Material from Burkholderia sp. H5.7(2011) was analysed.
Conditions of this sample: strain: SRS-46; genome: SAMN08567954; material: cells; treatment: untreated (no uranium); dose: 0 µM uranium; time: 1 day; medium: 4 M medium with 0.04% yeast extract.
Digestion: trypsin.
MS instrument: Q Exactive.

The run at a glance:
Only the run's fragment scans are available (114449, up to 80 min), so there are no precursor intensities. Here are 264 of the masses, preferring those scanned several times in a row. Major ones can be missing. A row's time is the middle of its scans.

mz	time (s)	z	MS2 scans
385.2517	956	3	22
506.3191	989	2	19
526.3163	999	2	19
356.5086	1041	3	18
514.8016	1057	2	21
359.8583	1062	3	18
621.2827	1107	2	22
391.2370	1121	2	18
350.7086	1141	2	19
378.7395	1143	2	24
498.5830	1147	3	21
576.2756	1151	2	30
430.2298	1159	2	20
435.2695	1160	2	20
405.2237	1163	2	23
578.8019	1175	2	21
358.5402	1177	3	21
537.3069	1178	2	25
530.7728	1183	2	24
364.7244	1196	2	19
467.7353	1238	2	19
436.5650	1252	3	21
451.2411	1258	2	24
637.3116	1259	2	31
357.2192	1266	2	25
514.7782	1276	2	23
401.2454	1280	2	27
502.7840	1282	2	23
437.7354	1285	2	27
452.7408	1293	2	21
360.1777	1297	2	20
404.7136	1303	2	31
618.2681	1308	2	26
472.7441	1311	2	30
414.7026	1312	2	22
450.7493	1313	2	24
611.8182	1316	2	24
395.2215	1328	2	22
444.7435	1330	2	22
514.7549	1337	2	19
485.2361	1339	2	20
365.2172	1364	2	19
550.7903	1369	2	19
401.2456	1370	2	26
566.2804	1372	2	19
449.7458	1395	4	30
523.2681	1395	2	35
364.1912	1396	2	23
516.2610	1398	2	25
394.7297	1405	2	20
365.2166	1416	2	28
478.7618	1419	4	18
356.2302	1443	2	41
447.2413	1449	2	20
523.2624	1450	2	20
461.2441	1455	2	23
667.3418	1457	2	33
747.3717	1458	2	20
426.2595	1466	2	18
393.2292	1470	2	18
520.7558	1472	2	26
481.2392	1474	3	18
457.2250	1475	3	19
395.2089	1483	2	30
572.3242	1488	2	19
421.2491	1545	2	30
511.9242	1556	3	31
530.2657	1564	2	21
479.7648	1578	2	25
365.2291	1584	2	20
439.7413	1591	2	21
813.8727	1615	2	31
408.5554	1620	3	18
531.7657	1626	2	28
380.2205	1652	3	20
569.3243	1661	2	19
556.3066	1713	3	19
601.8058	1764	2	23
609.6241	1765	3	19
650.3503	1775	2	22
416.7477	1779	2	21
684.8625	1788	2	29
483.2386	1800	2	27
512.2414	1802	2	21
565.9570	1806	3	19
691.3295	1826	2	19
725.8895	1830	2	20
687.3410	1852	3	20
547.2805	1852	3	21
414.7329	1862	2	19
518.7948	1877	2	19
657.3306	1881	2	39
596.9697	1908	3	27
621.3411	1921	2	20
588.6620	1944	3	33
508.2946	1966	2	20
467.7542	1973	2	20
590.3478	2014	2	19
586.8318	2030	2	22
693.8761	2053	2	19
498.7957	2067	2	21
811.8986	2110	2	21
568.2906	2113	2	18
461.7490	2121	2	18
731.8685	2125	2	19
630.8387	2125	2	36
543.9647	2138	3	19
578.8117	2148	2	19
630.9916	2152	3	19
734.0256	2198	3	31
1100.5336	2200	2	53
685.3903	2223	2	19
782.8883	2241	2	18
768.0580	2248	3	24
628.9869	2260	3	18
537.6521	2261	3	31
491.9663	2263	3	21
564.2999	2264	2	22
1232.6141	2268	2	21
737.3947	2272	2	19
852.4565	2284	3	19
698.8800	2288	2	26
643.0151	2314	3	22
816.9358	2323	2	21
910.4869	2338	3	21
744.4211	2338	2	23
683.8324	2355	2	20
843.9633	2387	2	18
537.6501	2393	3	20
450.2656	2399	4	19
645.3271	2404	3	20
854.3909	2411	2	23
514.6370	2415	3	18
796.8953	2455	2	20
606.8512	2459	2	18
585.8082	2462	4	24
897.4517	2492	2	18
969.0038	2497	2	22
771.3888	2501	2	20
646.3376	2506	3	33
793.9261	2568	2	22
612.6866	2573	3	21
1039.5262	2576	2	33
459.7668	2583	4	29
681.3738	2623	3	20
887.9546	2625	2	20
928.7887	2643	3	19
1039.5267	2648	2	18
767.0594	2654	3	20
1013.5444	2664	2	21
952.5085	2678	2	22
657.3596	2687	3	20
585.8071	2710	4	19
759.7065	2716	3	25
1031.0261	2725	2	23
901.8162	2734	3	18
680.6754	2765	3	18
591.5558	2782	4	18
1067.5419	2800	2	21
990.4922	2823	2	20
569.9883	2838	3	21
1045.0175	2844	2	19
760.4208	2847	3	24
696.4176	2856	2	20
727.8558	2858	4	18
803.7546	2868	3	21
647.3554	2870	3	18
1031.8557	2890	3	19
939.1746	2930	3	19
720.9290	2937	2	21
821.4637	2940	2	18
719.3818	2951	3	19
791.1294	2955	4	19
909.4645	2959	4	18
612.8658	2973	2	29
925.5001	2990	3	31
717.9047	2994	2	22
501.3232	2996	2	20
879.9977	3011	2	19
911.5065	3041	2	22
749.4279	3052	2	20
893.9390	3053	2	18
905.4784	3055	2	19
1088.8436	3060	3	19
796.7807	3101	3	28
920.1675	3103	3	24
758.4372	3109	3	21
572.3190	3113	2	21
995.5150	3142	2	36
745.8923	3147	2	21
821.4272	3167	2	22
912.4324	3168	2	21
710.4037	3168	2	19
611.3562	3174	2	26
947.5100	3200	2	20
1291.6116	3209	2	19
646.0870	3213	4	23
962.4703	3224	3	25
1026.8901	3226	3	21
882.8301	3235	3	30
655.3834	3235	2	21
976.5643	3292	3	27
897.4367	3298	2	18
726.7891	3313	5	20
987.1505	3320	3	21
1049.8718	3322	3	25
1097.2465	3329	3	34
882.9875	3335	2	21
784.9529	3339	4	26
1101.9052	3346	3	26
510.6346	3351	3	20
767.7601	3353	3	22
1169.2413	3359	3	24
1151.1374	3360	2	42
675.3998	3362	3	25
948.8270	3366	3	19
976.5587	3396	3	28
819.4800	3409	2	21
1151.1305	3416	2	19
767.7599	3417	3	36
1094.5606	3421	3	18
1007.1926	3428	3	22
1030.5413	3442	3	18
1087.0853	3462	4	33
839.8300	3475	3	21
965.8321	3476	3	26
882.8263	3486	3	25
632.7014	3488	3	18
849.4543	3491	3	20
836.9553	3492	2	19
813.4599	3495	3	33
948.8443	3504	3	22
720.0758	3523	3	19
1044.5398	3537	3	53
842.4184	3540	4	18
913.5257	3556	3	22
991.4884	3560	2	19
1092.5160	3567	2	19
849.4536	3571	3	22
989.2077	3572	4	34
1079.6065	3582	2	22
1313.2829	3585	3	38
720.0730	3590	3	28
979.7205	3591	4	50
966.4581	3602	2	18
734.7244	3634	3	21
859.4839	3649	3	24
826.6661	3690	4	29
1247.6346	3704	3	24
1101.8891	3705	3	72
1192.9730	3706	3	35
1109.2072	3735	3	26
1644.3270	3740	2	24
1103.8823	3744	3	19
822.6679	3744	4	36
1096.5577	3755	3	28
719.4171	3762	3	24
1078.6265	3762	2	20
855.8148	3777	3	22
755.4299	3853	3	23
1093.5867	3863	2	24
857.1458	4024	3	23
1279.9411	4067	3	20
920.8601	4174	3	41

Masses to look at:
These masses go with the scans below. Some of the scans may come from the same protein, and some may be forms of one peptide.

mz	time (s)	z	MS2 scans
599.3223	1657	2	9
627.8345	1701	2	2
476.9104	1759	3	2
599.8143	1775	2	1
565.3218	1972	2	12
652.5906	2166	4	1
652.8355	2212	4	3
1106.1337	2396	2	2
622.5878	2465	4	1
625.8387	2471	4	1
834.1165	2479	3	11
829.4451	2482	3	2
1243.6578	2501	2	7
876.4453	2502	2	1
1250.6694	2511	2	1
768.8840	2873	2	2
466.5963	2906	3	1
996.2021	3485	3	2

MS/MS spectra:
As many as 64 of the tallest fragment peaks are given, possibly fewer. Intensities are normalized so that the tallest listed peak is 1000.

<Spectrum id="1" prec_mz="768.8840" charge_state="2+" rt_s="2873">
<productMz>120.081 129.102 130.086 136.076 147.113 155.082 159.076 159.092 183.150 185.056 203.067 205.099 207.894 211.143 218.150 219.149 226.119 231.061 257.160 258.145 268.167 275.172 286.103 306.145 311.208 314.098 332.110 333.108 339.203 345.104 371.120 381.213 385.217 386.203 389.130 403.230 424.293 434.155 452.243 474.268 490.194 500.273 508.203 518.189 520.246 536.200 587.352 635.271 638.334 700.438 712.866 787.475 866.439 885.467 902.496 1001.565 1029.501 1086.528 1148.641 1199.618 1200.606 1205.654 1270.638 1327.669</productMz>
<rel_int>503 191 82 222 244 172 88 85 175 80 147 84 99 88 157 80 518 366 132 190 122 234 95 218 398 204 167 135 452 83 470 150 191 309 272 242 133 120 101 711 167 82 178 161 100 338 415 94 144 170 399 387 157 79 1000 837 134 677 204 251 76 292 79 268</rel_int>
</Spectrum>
Sequence: DDTGFVDSLLAQQK (confidence 99%)
Source protein: Porin (BGV66_11300, A0ABD6Q5T9, Burkholderia ubonensis)
Interpreted peaks:
mz,ion
120.081,imm F
129.102,y(1)-18
130.086,y(1)-17
147.113,y(1)
159.076,int. TG
203.067,a(2)
205.099,int. GF
231.061,b(2)
257.160,y(2)-18
258.145,y(2)-17
275.172,y(2)
306.145,int. TGF
314.098,b(3)-18
332.110,b(3)
371.120,b(4)-18
385.217,y(3)-18
386.203,y(3)-17
389.130,b(4)
403.230,y(3)
474.268,y(4)
508.203,a(5)
518.189,b(5)-18
536.200,b(5)
587.352,y(5)
635.271,b(6)
700.438,y(6)
787.475,y(7)
885.467,y(8)-17
902.496,y(8)
1001.565,y(9)
1148.641,y(10)
1205.654,y(11)

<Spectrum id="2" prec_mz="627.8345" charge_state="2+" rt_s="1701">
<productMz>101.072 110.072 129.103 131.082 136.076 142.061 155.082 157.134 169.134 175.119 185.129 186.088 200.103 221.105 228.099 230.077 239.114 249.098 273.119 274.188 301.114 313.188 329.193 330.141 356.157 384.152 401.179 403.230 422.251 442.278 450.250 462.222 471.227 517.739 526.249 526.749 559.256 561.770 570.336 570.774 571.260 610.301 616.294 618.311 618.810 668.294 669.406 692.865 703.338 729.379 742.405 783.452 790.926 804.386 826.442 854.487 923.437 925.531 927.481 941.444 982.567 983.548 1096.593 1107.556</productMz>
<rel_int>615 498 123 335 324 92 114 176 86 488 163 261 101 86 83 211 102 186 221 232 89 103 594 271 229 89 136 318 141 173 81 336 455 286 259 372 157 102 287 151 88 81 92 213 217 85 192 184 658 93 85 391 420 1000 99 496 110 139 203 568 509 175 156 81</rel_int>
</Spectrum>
Sequence: (cam)-TNGAANVQLPGR (confidence 85%) or none of these (confidence 15%)
Source protein: Porin (BGV66_11300, A0ABD6Q5T9, Burkholderia ubonensis)
Interpreted peaks:
mz,ion
101.072,imm Q
131.082,a(1)
175.119,y(1)
200.103,int. GAA
273.119,b(2)
329.193,y(3)
330.141,b(3)
384.152,b(4)-17
401.179,b(4)
442.278,y(4)
570.336,y(5)
669.406,y(6)
783.452,y(7)
854.487,y(8)
925.531,y(9)
1096.593,y(11)

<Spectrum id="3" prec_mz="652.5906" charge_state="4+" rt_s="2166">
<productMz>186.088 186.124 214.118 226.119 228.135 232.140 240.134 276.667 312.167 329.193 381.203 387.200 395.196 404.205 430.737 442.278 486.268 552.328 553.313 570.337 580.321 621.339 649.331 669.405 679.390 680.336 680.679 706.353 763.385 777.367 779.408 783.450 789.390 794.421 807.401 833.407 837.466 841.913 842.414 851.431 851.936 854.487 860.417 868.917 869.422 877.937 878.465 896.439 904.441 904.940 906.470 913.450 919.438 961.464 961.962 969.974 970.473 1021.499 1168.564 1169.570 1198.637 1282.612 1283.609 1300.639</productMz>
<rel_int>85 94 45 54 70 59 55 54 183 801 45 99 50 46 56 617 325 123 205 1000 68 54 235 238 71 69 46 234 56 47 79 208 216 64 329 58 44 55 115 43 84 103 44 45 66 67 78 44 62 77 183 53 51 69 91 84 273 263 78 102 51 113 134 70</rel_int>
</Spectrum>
Relative to scan 2, this peptide measures about 1352.68 Da heavier. Recurring here: that scan's y(3), y(4), y(5), y(6), y(7) and y(8).
Sequence: RTEVYGTVDFNKTNGAANVQLPGR (confidence 99%)
Source protein: Porin (BGV66_11300, A0ABD6Q5T9, Burkholderia ubonensis)
Interpreted peaks:
mz,ion
186.088,int. AN
186.124,int. NV-28
214.118,int. NV
228.135,int. VQ
232.140,y(2)
312.167,y(3)-17
329.193,y(3)
387.200,b(3)
395.196,b(7)-18(2+)
404.205,b(7)(2+)
442.278,y(4)
486.268,b(4)
553.313,y(5)-17
570.337,y(5)
621.339,a(5)
649.331,b(5)
669.405,y(6)
706.353,b(6)
779.408,a(7)
783.450,y(7)
789.390,b(7)-18
807.401,b(7)
833.407,b(15)-17(2+)
837.466,y(8)-17
841.913,b(15)(2+)
851.431,y(16)(2+)
851.936,y(16)(2+) M+1
854.487,y(8)
868.917,b(16)-17(2+)
869.422,b(16)-17(2+) M+1
904.441,b(17)-17(2+)
904.940,b(17)-17(2+) M+1
906.470,b(8)
961.464,b(18)-17(2+)
961.962,b(18)-17(2+) M+1
969.974,b(18)(2+)
1021.499,b(9)
1168.564,b(10)
1169.570,b(10) M+1
1282.612,b(11)
1283.609,b(11) M+1

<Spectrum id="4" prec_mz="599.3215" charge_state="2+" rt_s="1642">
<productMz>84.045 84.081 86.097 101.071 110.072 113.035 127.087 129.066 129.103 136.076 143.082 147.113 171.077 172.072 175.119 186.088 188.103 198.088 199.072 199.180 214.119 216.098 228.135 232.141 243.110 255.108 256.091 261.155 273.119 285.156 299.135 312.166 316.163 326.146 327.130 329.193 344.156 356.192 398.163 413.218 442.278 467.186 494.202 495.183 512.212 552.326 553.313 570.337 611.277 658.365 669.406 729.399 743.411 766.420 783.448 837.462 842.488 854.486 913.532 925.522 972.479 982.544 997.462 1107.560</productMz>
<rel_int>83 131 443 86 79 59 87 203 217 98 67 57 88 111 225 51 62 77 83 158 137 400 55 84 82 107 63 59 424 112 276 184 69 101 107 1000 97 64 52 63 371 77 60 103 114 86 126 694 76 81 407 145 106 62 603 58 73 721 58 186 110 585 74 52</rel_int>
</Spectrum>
Against scan 2, the neutral mass is about 57.03 Da lighter. Shared peaks include that scan's y(1), y(3), y(4), y(5), y(6), y(7), y(8) and y(9). Shifted by that mass: that scan's b(2) to 216.098, b(3) to 273.119, b(4) to 344.156.
Sequence: TNGAANVQLPGR (confidence 99%)
Source protein: Porin (BGV66_11300, A0ABD6Q5T9, Burkholderia ubonensis)
Interpreted peaks:
mz,ion
84.045,imm Q-17
86.097,imm L/I
101.071,imm Q
129.066,int. GA
172.072,int. NG
175.119,y(1)
186.088,int. AN
188.103,a(2)
198.088,b(2)-18
199.072,b(2)-17
216.098,b(2)
228.135,int. VQ
232.141,y(2)
243.110,int. NGA
255.108,b(3)-18
256.091,b(3)-17
273.119,b(3)
312.166,y(3)-17
316.163,a(4)
326.146,b(4)-18
327.130,b(4)-17
329.193,y(3)
344.156,b(4)
398.163,b(5)-17
413.218,int. ANVQ
442.278,y(4)
512.212,b(6)-17
553.313,y(5)-17
570.337,y(5)
611.277,b(7)-17
669.406,y(6)
766.420,y(7)-17
783.448,y(7)
837.462,y(8)-17
854.486,y(8)
925.522,y(9)
982.544,y(10)
Probable co-eluting peptide: AAAAAIAAQNVAR, charge 2, m/z 599.34; its peaks: b(2) 143.082, b(3) 214.119, b(4) 285.156, b(5) 356.192, y(6) 658.365, y(7) 729.399, y(8) 842.488

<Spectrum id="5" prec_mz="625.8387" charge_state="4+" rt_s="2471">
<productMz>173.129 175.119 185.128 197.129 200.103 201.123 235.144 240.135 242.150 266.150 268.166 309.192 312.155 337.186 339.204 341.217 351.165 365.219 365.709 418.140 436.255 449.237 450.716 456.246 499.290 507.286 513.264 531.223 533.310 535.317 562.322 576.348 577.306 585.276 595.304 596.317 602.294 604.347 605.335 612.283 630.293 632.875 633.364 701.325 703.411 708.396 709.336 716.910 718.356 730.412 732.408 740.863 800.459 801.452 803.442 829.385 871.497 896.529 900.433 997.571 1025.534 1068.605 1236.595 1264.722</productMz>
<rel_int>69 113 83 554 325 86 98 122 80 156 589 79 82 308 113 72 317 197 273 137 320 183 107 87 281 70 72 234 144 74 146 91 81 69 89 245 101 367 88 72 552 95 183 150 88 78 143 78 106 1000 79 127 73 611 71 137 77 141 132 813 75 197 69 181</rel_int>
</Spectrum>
Sequence: no peptide assigned

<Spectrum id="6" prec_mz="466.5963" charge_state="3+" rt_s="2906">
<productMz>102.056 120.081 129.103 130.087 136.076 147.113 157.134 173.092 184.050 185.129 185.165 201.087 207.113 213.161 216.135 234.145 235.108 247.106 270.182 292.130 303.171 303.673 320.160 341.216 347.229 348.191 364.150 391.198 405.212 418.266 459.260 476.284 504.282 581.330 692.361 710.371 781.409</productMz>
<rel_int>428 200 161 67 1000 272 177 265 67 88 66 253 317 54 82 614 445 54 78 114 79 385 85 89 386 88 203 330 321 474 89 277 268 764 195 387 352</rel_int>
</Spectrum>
Sequence: YAIVGIAEYALSK (confidence 99%)
Source protein: Porin (BGV66_11300, A0ABD6Q5T9, Burkholderia ubonensis)
Interpreted peaks:
mz,ion
102.056,imm E
129.103,y(1)-18
130.087,y(1)-17
136.076,imm Y
147.113,y(1)
157.134,int. AI-28
173.092,int. AE-28
185.129,int. AI
185.165,int. IV-28
201.087,int. AE
207.113,a(2)
213.161,int. IV
216.135,y(2)-18
234.145,y(2)
235.108,b(2)
270.182,int. IVG
341.216,int. AIVG
347.229,y(3)
348.191,b(3)
364.150,int. AEY
418.266,y(4)
476.284,a(5)
504.282,b(5)
581.330,y(5)
692.361,y(6)-18
710.371,y(6)
781.409,y(7)

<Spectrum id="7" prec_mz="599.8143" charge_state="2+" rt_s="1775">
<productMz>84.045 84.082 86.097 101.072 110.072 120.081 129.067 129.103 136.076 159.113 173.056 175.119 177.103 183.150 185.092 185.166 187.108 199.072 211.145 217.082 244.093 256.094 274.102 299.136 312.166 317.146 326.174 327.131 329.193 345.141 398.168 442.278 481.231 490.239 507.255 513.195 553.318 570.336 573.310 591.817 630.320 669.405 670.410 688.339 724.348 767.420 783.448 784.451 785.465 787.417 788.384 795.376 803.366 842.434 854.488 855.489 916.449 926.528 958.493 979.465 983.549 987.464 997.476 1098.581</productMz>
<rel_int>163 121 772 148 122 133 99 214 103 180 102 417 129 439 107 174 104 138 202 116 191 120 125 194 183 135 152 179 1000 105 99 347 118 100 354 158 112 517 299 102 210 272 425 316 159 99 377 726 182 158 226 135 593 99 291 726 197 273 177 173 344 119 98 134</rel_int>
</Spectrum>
Relative to scan 4, this peptide measures about 0.99 Da heavier. Shared peaks include scan 4's y(1), y(3), y(4), y(5), y(6), y(7) and y(8). Shifted by that mass: scan 4's b(2) to 217.082, b(3) to 274.102, b(4) to 345.141.
Sequence: TN(deam)GAANVQLPGR (confidence 99%)
Source protein: Porin (BGV66_11300, A0ABD6Q5T9, Burkholderia ubonensis)
Interpreted peaks:
mz,ion
84.045,imm Q-17
86.097,imm L/I
101.072,imm Q
175.119,y(1)
199.072,b(2)-18
217.082,b(2)
244.093,int. N(deam)GA
256.094,b(3)-18
274.102,b(3)
312.166,y(3)-17
317.146,a(4)
327.131,b(4)-18
329.193,y(3)
345.141,b(4)
398.168,b(5)-18
442.278,y(4)
513.195,b(6)-17
570.336,y(5)
669.405,y(6)
783.448,y(7)
854.488,y(8)

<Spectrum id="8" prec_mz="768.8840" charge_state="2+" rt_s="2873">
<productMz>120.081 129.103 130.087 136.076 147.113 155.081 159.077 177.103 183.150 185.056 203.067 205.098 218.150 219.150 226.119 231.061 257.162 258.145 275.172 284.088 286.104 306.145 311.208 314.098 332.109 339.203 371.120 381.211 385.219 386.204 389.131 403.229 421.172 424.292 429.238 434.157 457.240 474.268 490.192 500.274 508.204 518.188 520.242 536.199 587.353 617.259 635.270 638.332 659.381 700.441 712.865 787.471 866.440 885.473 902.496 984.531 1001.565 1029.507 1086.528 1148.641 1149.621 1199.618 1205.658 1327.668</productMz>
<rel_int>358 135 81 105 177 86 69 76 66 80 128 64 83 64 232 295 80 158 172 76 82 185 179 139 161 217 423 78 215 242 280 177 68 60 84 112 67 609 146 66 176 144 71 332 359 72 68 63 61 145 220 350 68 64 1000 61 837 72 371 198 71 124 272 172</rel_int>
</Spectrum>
The same precursor as scan 1 and at about the same time. Recurring here: scan 1's y(4), y(5), y(6), y(7), y(8), y(9), y(10) and y(11).
Sequence: DDTGFVDSLLAQQK (confidence 99%)
Source protein: Porin (BGV66_11300, A0ABD6Q5T9, Burkholderia ubonensis)
Interpreted peaks:
mz,ion
120.081,imm F
129.103,y(1)-18
130.087,y(1)-17
147.113,y(1)
159.077,int. TG
177.103,int. GF-28
203.067,a(2)
205.098,int. GF
231.061,b(2)
257.162,y(2)-18
258.145,y(2)-17
275.172,y(2)
306.145,int. TGF
314.098,b(3)-18
332.109,b(3)
371.120,b(4)-18
385.219,y(3)-18
386.204,y(3)-17
389.131,b(4)
403.229,y(3)
421.172,int. DTGF
429.238,int. DSLL
457.240,y(4)-17
474.268,y(4)
508.204,a(5)
518.188,b(5)-18
536.199,b(5)
587.353,y(5)
617.259,b(6)-18
635.270,b(6)
700.441,y(6)
787.471,y(7)
885.473,y(8)-17
902.496,y(8)
984.531,y(9)-17
1001.565,y(9)
1148.641,y(10)
1205.658,y(11)

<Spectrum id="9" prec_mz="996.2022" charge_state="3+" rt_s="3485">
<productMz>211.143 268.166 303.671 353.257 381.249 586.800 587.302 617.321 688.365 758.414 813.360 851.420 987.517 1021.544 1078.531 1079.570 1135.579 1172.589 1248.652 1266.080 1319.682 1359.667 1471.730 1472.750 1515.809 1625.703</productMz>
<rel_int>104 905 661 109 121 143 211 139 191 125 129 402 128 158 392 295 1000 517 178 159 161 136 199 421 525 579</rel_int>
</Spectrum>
Sequence: PLTVGNYLENAWLPVALGGGLYADNQIK (confidence 90%)
Source protein: Porin (BGV66_11300, A0ABD6Q5T9, Burkholderia ubonensis)
Interpreted peaks:
mz,ion
211.143,b(2)
268.166,int. PVA
381.249,int. LPVA
617.321,y(5)
688.365,y(6)
758.414,y(15)(2+)
851.420,y(7)
987.517,b(9)
1021.544,y(9)
1078.531,y(10)
1135.579,y(11)
1172.589,b(11)
1248.652,y(12)
1319.682,y(13)
1471.730,b(13)
1515.809,y(15)

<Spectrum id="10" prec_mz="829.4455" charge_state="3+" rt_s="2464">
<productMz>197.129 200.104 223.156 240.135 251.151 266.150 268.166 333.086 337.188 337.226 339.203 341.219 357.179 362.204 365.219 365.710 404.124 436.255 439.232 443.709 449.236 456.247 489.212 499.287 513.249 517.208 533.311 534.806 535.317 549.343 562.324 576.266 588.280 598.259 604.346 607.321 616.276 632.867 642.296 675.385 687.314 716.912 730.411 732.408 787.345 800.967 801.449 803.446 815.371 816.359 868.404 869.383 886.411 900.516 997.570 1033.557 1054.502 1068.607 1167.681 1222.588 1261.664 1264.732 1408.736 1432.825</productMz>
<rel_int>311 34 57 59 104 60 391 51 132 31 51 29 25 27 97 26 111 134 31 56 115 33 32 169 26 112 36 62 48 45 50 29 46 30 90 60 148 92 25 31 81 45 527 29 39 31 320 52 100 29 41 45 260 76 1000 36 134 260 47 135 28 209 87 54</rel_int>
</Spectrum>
Sequence: C(cam)DGALVAQAPQPPVAPVAPAITSQK (confidence 90%)
Source protein: OmpA family protein (C5615_20745, A0A095E0M1, Burkholderia cepacia)
Interpreted peaks:
mz,ion
240.135,int. APA
268.166,int. PVA
333.086,b(3)
339.203,int. APVA
341.219,int. GALV
357.179,int. DGAL
362.204,y(3)
365.219,int. PPVA
404.124,b(4)
436.255,int. PVAPA
489.212,a(5)
517.208,b(5)
549.343,int. PVAPAI
588.280,a(6)
616.276,b(6)
687.314,b(7)
815.371,b(8)
868.404,b(9)-18
869.383,b(9)-17
886.411,b(9)
1068.607,y(22)-18(2+)

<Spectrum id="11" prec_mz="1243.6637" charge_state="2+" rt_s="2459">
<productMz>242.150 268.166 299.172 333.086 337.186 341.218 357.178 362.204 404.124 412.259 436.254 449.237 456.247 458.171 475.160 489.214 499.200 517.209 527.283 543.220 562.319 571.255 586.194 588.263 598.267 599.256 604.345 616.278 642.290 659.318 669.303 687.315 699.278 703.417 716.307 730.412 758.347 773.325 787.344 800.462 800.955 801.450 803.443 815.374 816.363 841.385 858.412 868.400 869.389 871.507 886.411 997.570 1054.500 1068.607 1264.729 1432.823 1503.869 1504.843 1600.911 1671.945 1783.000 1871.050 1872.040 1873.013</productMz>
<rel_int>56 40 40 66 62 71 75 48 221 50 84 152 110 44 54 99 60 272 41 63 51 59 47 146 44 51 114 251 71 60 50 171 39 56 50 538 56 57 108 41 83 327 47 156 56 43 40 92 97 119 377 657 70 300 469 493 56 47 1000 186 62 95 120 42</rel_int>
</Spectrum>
Same neutral mass as scan 10, in a different charge state and at about the same time. Recurring here: scan 10's b(3), b(4), b(5), b(6), b(7), b(8), b(9) and y(3).
Sequence: C(cam)DGALVAQAPQPPVAPVAPAITSQK (confidence 90%)
Source protein: OmpA family protein (C5615_20745, A0A095E0M1, Burkholderia cepacia)
Interpreted peaks:
mz,ion
242.150,int. GAL
268.166,int. PVA
299.172,int. VAQ
333.086,b(3)
341.218,int. GALV
357.178,int. DGAL
362.204,y(3)
404.124,b(4)
412.259,int. LVAQ
436.254,int. PVAPA
489.214,a(5)
499.200,b(5)-18
517.209,b(5)
598.267,b(6)-18
616.278,b(6)
659.318,a(7)
669.303,b(7)-18
687.315,b(7)
800.955,y(16)(2+)
815.374,b(8)
858.412,a(9)
868.400,b(9)-18
869.389,b(9)-17
886.411,b(9)
1068.607,y(22)-18(2+)
1503.869,y(15)
1600.911,y(16)
1671.945,y(17)
1871.050,y(19)
1872.040,y(19) M+1

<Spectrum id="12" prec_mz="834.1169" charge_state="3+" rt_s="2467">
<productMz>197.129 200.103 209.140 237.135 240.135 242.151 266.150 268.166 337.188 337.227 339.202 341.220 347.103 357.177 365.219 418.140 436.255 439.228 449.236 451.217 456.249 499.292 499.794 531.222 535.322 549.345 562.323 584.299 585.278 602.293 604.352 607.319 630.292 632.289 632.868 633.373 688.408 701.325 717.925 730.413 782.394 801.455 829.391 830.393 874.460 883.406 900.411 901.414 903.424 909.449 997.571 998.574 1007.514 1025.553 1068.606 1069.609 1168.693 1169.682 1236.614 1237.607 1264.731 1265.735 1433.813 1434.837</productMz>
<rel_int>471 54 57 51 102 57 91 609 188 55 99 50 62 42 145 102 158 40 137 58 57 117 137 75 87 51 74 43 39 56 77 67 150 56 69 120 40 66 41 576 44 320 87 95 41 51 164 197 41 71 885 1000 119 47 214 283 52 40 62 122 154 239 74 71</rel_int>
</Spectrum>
Sequence: unidentified

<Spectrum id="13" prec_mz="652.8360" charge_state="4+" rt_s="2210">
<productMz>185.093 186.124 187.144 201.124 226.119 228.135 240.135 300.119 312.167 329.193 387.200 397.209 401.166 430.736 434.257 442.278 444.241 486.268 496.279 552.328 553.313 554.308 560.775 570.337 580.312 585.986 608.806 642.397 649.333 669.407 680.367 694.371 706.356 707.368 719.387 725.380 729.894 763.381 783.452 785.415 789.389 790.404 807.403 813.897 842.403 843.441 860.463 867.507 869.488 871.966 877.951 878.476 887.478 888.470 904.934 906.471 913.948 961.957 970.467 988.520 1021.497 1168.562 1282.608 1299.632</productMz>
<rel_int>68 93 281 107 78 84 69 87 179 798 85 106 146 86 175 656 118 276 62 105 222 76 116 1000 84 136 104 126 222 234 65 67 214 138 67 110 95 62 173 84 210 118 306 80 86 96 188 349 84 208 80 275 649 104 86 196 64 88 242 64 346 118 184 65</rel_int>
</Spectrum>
Sequence: RTEVYGTVDFNKTNGAANVQLPGR at M+1 (confidence 90%)
Source protein: Porin (BGV66_11300, A0ABD6Q5T9, Burkholderia ubonensis)
Interpreted peaks:
mz,ion
201.124,int. TV
228.135,int. VQ
312.167,y(3)-17
329.193,y(3)
387.200,b(3)
442.278,y(4)
486.268,b(4)
553.313,y(5)-17
570.337,y(5)
649.333,b(5)
669.407,y(6)
706.356,b(6)
783.452,y(7)
785.415,y(15)-17(2+)
789.389,b(7)-18
807.403,b(7)
878.476,a(8)
906.471,b(8)
1021.497,b(9)
1168.562,b(10)
1282.608,b(11)

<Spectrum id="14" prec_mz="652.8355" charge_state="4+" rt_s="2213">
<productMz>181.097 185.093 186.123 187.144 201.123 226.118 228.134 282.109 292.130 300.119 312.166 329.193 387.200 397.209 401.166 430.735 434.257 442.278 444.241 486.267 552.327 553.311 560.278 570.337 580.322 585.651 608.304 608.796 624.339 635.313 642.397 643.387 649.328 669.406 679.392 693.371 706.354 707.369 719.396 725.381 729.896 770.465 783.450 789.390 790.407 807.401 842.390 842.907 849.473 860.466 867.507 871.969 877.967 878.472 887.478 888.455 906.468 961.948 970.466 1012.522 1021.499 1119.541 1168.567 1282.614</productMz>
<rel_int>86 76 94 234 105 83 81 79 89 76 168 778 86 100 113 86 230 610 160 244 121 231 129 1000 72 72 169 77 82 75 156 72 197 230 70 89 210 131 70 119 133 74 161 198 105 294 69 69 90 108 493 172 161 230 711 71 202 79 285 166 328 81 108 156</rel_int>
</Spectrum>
Sequence: RTEVYGTVDFNKTNGAANVQLPGR at M+1 (confidence 90%)
Source protein: Porin (BGV66_11300, A0ABD6Q5T9, Burkholderia ubonensis)
Interpreted peaks:
mz,ion
201.123,int. TV
228.134,int. VQ
312.166,y(3)-17
329.193,y(3)
387.200,b(3)
442.278,y(4)
486.267,b(4)
553.311,y(5)-17
570.337,y(5)
649.328,b(5)
669.406,y(6)
706.354,b(6)
783.450,y(7)
789.390,b(7)-18
807.401,b(7)
878.472,a(8)
888.455,b(8)-18
906.468,b(8)
1021.499,b(9)
1168.567,b(10)
1282.614,b(11)

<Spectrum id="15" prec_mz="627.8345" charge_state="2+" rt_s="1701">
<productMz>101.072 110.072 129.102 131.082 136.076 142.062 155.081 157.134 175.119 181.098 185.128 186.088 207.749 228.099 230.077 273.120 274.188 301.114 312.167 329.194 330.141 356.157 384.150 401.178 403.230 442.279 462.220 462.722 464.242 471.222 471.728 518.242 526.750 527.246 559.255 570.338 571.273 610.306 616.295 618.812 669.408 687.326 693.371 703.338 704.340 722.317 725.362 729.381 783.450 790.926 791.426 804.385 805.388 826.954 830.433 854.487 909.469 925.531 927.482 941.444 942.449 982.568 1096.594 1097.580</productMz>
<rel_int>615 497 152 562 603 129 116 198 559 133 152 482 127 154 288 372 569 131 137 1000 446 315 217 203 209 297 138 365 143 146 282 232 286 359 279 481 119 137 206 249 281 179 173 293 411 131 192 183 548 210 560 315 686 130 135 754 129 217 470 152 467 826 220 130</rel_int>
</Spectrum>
Same precursor as scan 2 and at about the same time. Recurring here: scan 2's y(3), y(4), y(5), y(6), y(7), y(8), y(9) and y(11).
Sequence: (cam)-TNGAANVQLPGR (confidence 90%)
Source protein: Porin (BGV66_11300, A0ABD6Q5T9, Burkholderia ubonensis)
Interpreted peaks:
mz,ion
101.072,imm Q
131.082,a(1)
175.119,y(1)
273.120,b(2)
312.167,y(3)-17
329.194,y(3)
330.141,b(3)
384.150,b(4)-17
401.178,b(4)
442.279,y(4)
570.338,y(5)
669.408,y(6)
783.450,y(7)
854.487,y(8)
925.531,y(9)
1096.594,y(11)

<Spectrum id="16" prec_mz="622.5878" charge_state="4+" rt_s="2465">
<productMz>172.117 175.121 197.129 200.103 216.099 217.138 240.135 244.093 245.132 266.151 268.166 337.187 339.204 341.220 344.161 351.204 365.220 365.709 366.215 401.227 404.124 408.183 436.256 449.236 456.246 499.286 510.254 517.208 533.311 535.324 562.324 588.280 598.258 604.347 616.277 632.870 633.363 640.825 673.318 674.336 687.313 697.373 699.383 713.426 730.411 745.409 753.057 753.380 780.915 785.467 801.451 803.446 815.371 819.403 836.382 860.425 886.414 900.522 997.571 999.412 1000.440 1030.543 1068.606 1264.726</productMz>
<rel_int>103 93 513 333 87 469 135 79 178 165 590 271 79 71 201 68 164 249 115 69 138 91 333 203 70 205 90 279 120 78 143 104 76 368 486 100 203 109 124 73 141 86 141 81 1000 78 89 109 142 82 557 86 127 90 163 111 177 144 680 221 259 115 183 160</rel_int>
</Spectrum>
Against scan 10, this peptide measures about 1.01 Da heavier. The peaks in common include scan 10's b(4), b(5), b(6), b(7), b(8) and b(9).
Sequence: C(cam)DGALVAQAPQPPVAPVAPAITSQ(deam)K (confidence 50%) or C(cam)DGALVAQAPQPPVAPVAPAITSQK at M+1 (confidence 25%) or none of these (confidence 25%)
Source protein: OmpA family protein (C5615_20745, A0A095E0M1, Burkholderia cepacia), if the peptide is right
Interpreted peaks, taking the likeliest candidate:
mz,ion
404.124,b(4)
517.208,b(5)
588.280,a(6)
616.277,b(6)
687.313,b(7)
745.409,y(7)
801.451,y(16)(2+)
815.371,b(8)
886.414,b(9)

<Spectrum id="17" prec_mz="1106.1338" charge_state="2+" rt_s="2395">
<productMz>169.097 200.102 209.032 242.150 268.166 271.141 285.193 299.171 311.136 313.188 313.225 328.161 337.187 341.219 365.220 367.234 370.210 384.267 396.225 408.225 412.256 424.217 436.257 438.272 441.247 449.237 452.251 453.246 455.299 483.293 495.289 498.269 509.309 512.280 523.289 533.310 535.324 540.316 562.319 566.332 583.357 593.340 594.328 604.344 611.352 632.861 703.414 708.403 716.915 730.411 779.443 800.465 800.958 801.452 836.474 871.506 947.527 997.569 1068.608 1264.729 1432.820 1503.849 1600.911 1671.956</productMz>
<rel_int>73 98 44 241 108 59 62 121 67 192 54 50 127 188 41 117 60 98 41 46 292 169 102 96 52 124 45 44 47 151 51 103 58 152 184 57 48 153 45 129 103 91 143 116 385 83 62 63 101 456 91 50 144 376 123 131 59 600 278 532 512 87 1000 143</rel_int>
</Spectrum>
Against scan 11, this peptide measures about 275.06 Da lighter. The peaks in common include scan 11's y(15), y(16), y(16)(2+) and y(17). Shifted by that mass: scan 11's b(5) to 242.150 (b(3) here), b(6) to 341.219 (b(4) here), b(7) to 412.256 (b(5) here), b(8) to 540.316 (b(6) here), b(9) to 611.352 (b(7) here).
Sequence: GALVAQAPQPPVAPVAPAITSQK (confidence 90%)
Source protein: OmpA family protein (C5615_20745, A0A095E0M1, Burkholderia cepacia)
Interpreted peaks:
mz,ion
242.150,b(3)
268.166,int. PVA
271.141,int. AQA
299.171,int. VAQ
313.225,a(4)
341.219,b(4)
365.220,int. PPVA
367.234,int. VAPV
370.210,int. VAQA
412.256,b(5)
436.257,int. PVAPA
523.289,b(6)-17
535.324,int. PVAPVA
540.316,b(6)
583.357,a(7)
593.340,b(7)-18
594.328,b(7)-17
611.352,b(7)
708.403,b(8)
800.958,y(16)(2+)
1068.608,y(22)-18(2+)
1503.849,y(15)
1600.911,y(16)
1671.956,y(17)

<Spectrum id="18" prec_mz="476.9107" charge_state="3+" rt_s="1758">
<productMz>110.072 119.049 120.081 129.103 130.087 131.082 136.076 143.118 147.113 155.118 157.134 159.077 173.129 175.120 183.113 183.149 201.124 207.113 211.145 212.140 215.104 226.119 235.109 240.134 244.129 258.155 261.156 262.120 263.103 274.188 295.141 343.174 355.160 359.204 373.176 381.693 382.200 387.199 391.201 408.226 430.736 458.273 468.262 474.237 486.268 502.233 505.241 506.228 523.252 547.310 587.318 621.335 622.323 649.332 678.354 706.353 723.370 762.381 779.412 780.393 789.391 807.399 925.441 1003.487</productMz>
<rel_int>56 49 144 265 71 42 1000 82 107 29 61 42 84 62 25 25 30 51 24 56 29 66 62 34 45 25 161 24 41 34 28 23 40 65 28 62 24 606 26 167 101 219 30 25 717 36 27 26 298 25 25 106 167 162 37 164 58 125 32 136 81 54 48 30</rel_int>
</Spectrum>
Against scan 3, this peptide measures about 1178.62 Da lighter. Shared peaks include scan 3's b(3), b(4), b(5), b(6) and b(7).
Sequence: RTEVYGTVDFNK (confidence 99%)
Source protein: Porin (BGV66_11300, A0ABD6Q5T9, Burkholderia ubonensis)
Interpreted peaks:
mz,ion
120.081,imm F
129.103,y(1)-18
130.087,y(1)-17
131.082,y(2)(2+)
136.076,imm Y
147.113,y(1)
159.077,int. GT
173.129,int. TV-28
183.113,int. TV-18
201.124,int. TV
215.104,int. VD
235.109,int. DF-28
244.129,y(2)-17
258.155,b(2)
261.156,y(2)
262.120,int. FN
263.103,int. DF
359.204,a(3)
381.693,y(7)-18(2+)
387.199,b(3)
391.201,y(3)-17
408.226,y(3)
458.273,a(4)
468.262,b(4)-18
486.268,b(4)
505.241,y(4)-18
506.228,y(4)-17
523.252,y(4)
621.335,a(5)
622.323,y(5)
649.332,b(5)
678.354,a(6)
706.353,b(6)
723.370,y(6)
762.381,y(7)-18
780.393,y(7)
789.391,b(7)-18
807.399,b(7)
925.441,y(8)-18
1003.487,b(9)-18

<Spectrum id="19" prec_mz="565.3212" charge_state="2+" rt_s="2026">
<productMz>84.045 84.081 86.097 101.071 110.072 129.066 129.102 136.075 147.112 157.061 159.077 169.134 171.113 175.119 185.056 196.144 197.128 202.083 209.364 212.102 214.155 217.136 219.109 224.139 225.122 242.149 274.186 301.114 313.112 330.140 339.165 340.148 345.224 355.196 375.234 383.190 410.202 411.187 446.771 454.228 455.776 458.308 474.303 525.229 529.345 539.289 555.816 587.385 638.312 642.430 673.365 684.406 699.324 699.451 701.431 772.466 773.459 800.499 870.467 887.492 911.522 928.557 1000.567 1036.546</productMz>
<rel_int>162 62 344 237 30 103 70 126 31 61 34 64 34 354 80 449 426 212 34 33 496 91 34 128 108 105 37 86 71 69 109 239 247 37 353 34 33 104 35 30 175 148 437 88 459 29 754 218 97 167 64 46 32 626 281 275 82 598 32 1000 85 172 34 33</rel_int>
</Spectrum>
Sequence: SNQTGIAIGLR (confidence 99%)
Source protein: Porin (BGV66_11300, A0ABD6Q5T9, Burkholderia ubonensis)
Interpreted peaks:
mz,ion
84.045,imm Q-17
86.097,imm L/I
101.071,imm Q
175.119,y(1)
185.056,b(2)-17
202.083,b(2)
242.149,int. GIA
313.112,b(3)-17
330.140,b(3)
345.224,y(3)
455.776,y(9)-18(2+)
458.308,y(4)
529.345,y(5)
642.430,y(6)
699.451,y(7)
800.499,y(8)
911.522,y(9)-17
928.557,y(9)

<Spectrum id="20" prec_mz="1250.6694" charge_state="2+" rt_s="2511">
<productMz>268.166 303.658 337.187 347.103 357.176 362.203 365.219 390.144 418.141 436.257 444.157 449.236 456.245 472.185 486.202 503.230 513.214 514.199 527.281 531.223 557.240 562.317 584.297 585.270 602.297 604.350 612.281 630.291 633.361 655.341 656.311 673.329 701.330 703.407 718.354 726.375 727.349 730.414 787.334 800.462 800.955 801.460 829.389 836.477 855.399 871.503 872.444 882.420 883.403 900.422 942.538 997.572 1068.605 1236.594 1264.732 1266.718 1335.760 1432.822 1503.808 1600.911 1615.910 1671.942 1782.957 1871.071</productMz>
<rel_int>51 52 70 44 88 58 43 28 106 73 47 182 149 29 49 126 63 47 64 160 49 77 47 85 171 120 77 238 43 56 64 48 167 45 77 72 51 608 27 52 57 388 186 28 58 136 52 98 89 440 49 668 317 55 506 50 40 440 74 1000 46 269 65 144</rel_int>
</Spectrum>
Sequence: unidentified

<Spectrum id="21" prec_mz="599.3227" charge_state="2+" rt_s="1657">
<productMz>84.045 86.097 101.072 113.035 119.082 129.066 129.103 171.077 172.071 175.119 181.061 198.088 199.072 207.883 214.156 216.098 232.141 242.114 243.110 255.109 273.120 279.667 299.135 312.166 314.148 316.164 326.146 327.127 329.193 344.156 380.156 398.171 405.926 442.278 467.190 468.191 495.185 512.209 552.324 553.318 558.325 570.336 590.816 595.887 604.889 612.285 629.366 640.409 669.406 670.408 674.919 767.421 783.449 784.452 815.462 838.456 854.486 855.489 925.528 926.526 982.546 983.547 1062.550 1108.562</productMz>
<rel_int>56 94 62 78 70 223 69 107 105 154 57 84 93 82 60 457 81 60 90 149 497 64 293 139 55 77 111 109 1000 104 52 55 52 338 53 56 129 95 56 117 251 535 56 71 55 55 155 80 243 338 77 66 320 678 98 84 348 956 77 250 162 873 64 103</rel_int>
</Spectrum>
The same precursor as scan 4 and at about the same time. Shared peaks include that scan's y(3), y(4), y(5), y(6), y(7), y(8), y(9) and y(10).
Sequence: TNGAANVQLPGR (confidence 99%)
Source protein: Porin (BGV66_11300, A0ABD6Q5T9, Burkholderia ubonensis)
Interpreted peaks:
mz,ion
84.045,imm Q-17
86.097,imm L/I
101.072,imm Q
129.066,int. GA
172.071,int. NG
175.119,y(1)
198.088,b(2)-18
199.072,b(2)-17
216.098,b(2)
232.141,y(2)
243.110,int. NGA
255.109,b(3)-18
273.120,b(3)
312.166,y(3)-17
314.148,int. NGAA
316.164,a(4)
326.146,b(4)-18
327.127,b(4)-17
329.193,y(3)
344.156,b(4)
398.171,b(5)-17
442.278,y(4)
512.209,b(6)-17
570.336,y(5)
669.406,y(6)
783.449,y(7)
854.486,y(8)
925.528,y(9)
982.546,y(10)

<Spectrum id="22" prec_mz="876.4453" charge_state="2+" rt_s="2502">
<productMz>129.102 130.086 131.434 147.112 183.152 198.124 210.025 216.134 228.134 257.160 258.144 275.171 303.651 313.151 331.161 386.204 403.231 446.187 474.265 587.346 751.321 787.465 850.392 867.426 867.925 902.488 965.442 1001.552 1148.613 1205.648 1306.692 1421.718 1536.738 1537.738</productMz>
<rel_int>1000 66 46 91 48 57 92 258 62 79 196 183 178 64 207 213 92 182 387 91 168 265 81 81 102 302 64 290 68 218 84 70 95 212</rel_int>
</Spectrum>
Compared with scan 1, the neutral mass is about 215.12 Da heavier. Shared peaks include scan 1's y(2), y(3), y(4), y(5), y(7), y(8), y(9) and y(11). Shifted by that mass: that scan's b(2) to 446.187 (b(4) here), b(5) to 751.321 (b(7) here), b(6) to 850.392 (b(8) here).
Sequence: SKDDTGFVDSLLAQQK (confidence 99%)
Source protein: Porin (BGV66_11300, A0ABD6Q5T9, Burkholderia ubonensis)
Interpreted peaks:
mz,ion
129.102,y(1)-18
130.086,y(1)-17
147.112,y(1)
198.124,b(2)-18
216.134,b(2)
257.160,y(2)-18
258.144,y(2)-17
275.171,y(2)
313.151,b(3)-18
331.161,b(3)
386.204,y(3)-17
403.231,y(3)
446.187,b(4)
474.265,y(4)
587.346,y(5)
751.321,b(7)
787.465,y(7)
850.392,b(8)
867.426,p-18(2+)
867.925,p-17(2+)
902.488,y(8)
1001.552,y(9)
1148.613,y(10)
1205.648,y(11)
1306.692,y(12)
1421.718,y(13)
1536.738,y(14)

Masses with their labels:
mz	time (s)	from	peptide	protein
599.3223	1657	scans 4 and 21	TNGAANVQLPGR	Porin (A0ABD6Q5T9)
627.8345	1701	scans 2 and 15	(cam)-TNGAANVQLPGR	Porin (A0ABD6Q5T9)
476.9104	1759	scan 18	RTEVYGTVDFNK	Porin (A0ABD6Q5T9)
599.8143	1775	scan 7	TN(deam)GAANVQLPGR	Porin (A0ABD6Q5T9)
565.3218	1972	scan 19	SNQTGIAIGLR	Porin (A0ABD6Q5T9)
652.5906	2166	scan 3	RTEVYGTVDFNKTNGAANVQLPGR	Porin (A0ABD6Q5T9)
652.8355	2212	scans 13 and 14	RTEVYGTVDFNKTNGAANVQLPGR at M+1	Porin (A0ABD6Q5T9)
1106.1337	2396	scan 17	GALVAQAPQPPVAPVAPAITSQK	OmpA family protein (A0A095E0M1)
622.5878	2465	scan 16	C(cam)DGALVAQAPQPPVAPVAPAITSQ(deam)K (uncertain)	OmpA family protein (A0A095E0M1), if the peptide is right
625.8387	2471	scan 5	not assigned	-
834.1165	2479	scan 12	not assigned	-
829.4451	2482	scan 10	C(cam)DGALVAQAPQPPVAPVAPAITSQK	OmpA family protein (A0A095E0M1)
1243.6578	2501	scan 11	C(cam)DGALVAQAPQPPVAPVAPAITSQK	OmpA family protein (A0A095E0M1)
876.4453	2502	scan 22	SKDDTGFVDSLLAQQK	Porin (A0ABD6Q5T9)
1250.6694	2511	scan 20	not assigned	-
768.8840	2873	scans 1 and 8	DDTGFVDSLLAQQK	Porin (A0ABD6Q5T9)
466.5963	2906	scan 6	YAIVGIAEYALSK	Porin (A0ABD6Q5T9)
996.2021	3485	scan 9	PLTVGNYLENAWLPVALGGGLYADNQIK	Porin (A0ABD6Q5T9)

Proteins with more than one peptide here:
- Scans 1, 2, 3, 4, 6, 7, 8, 9, 13, 14, 15, 18, 19, 21 and 22: 8 peptides of Porin (BGV66_11300, A0ABD6Q5T9, Burkholderia ubonensis). These scans cover residues 135-162, 255-270 and 323-370 of its 373 residues.
- Scans 10, 11 and 17: 2 peptides of OmpA family protein (C5615_20745, A0A095E0M1, Burkholderia cepacia). These scans cover residues 68-92 of its 222 residues. Scan 16 may belong here too.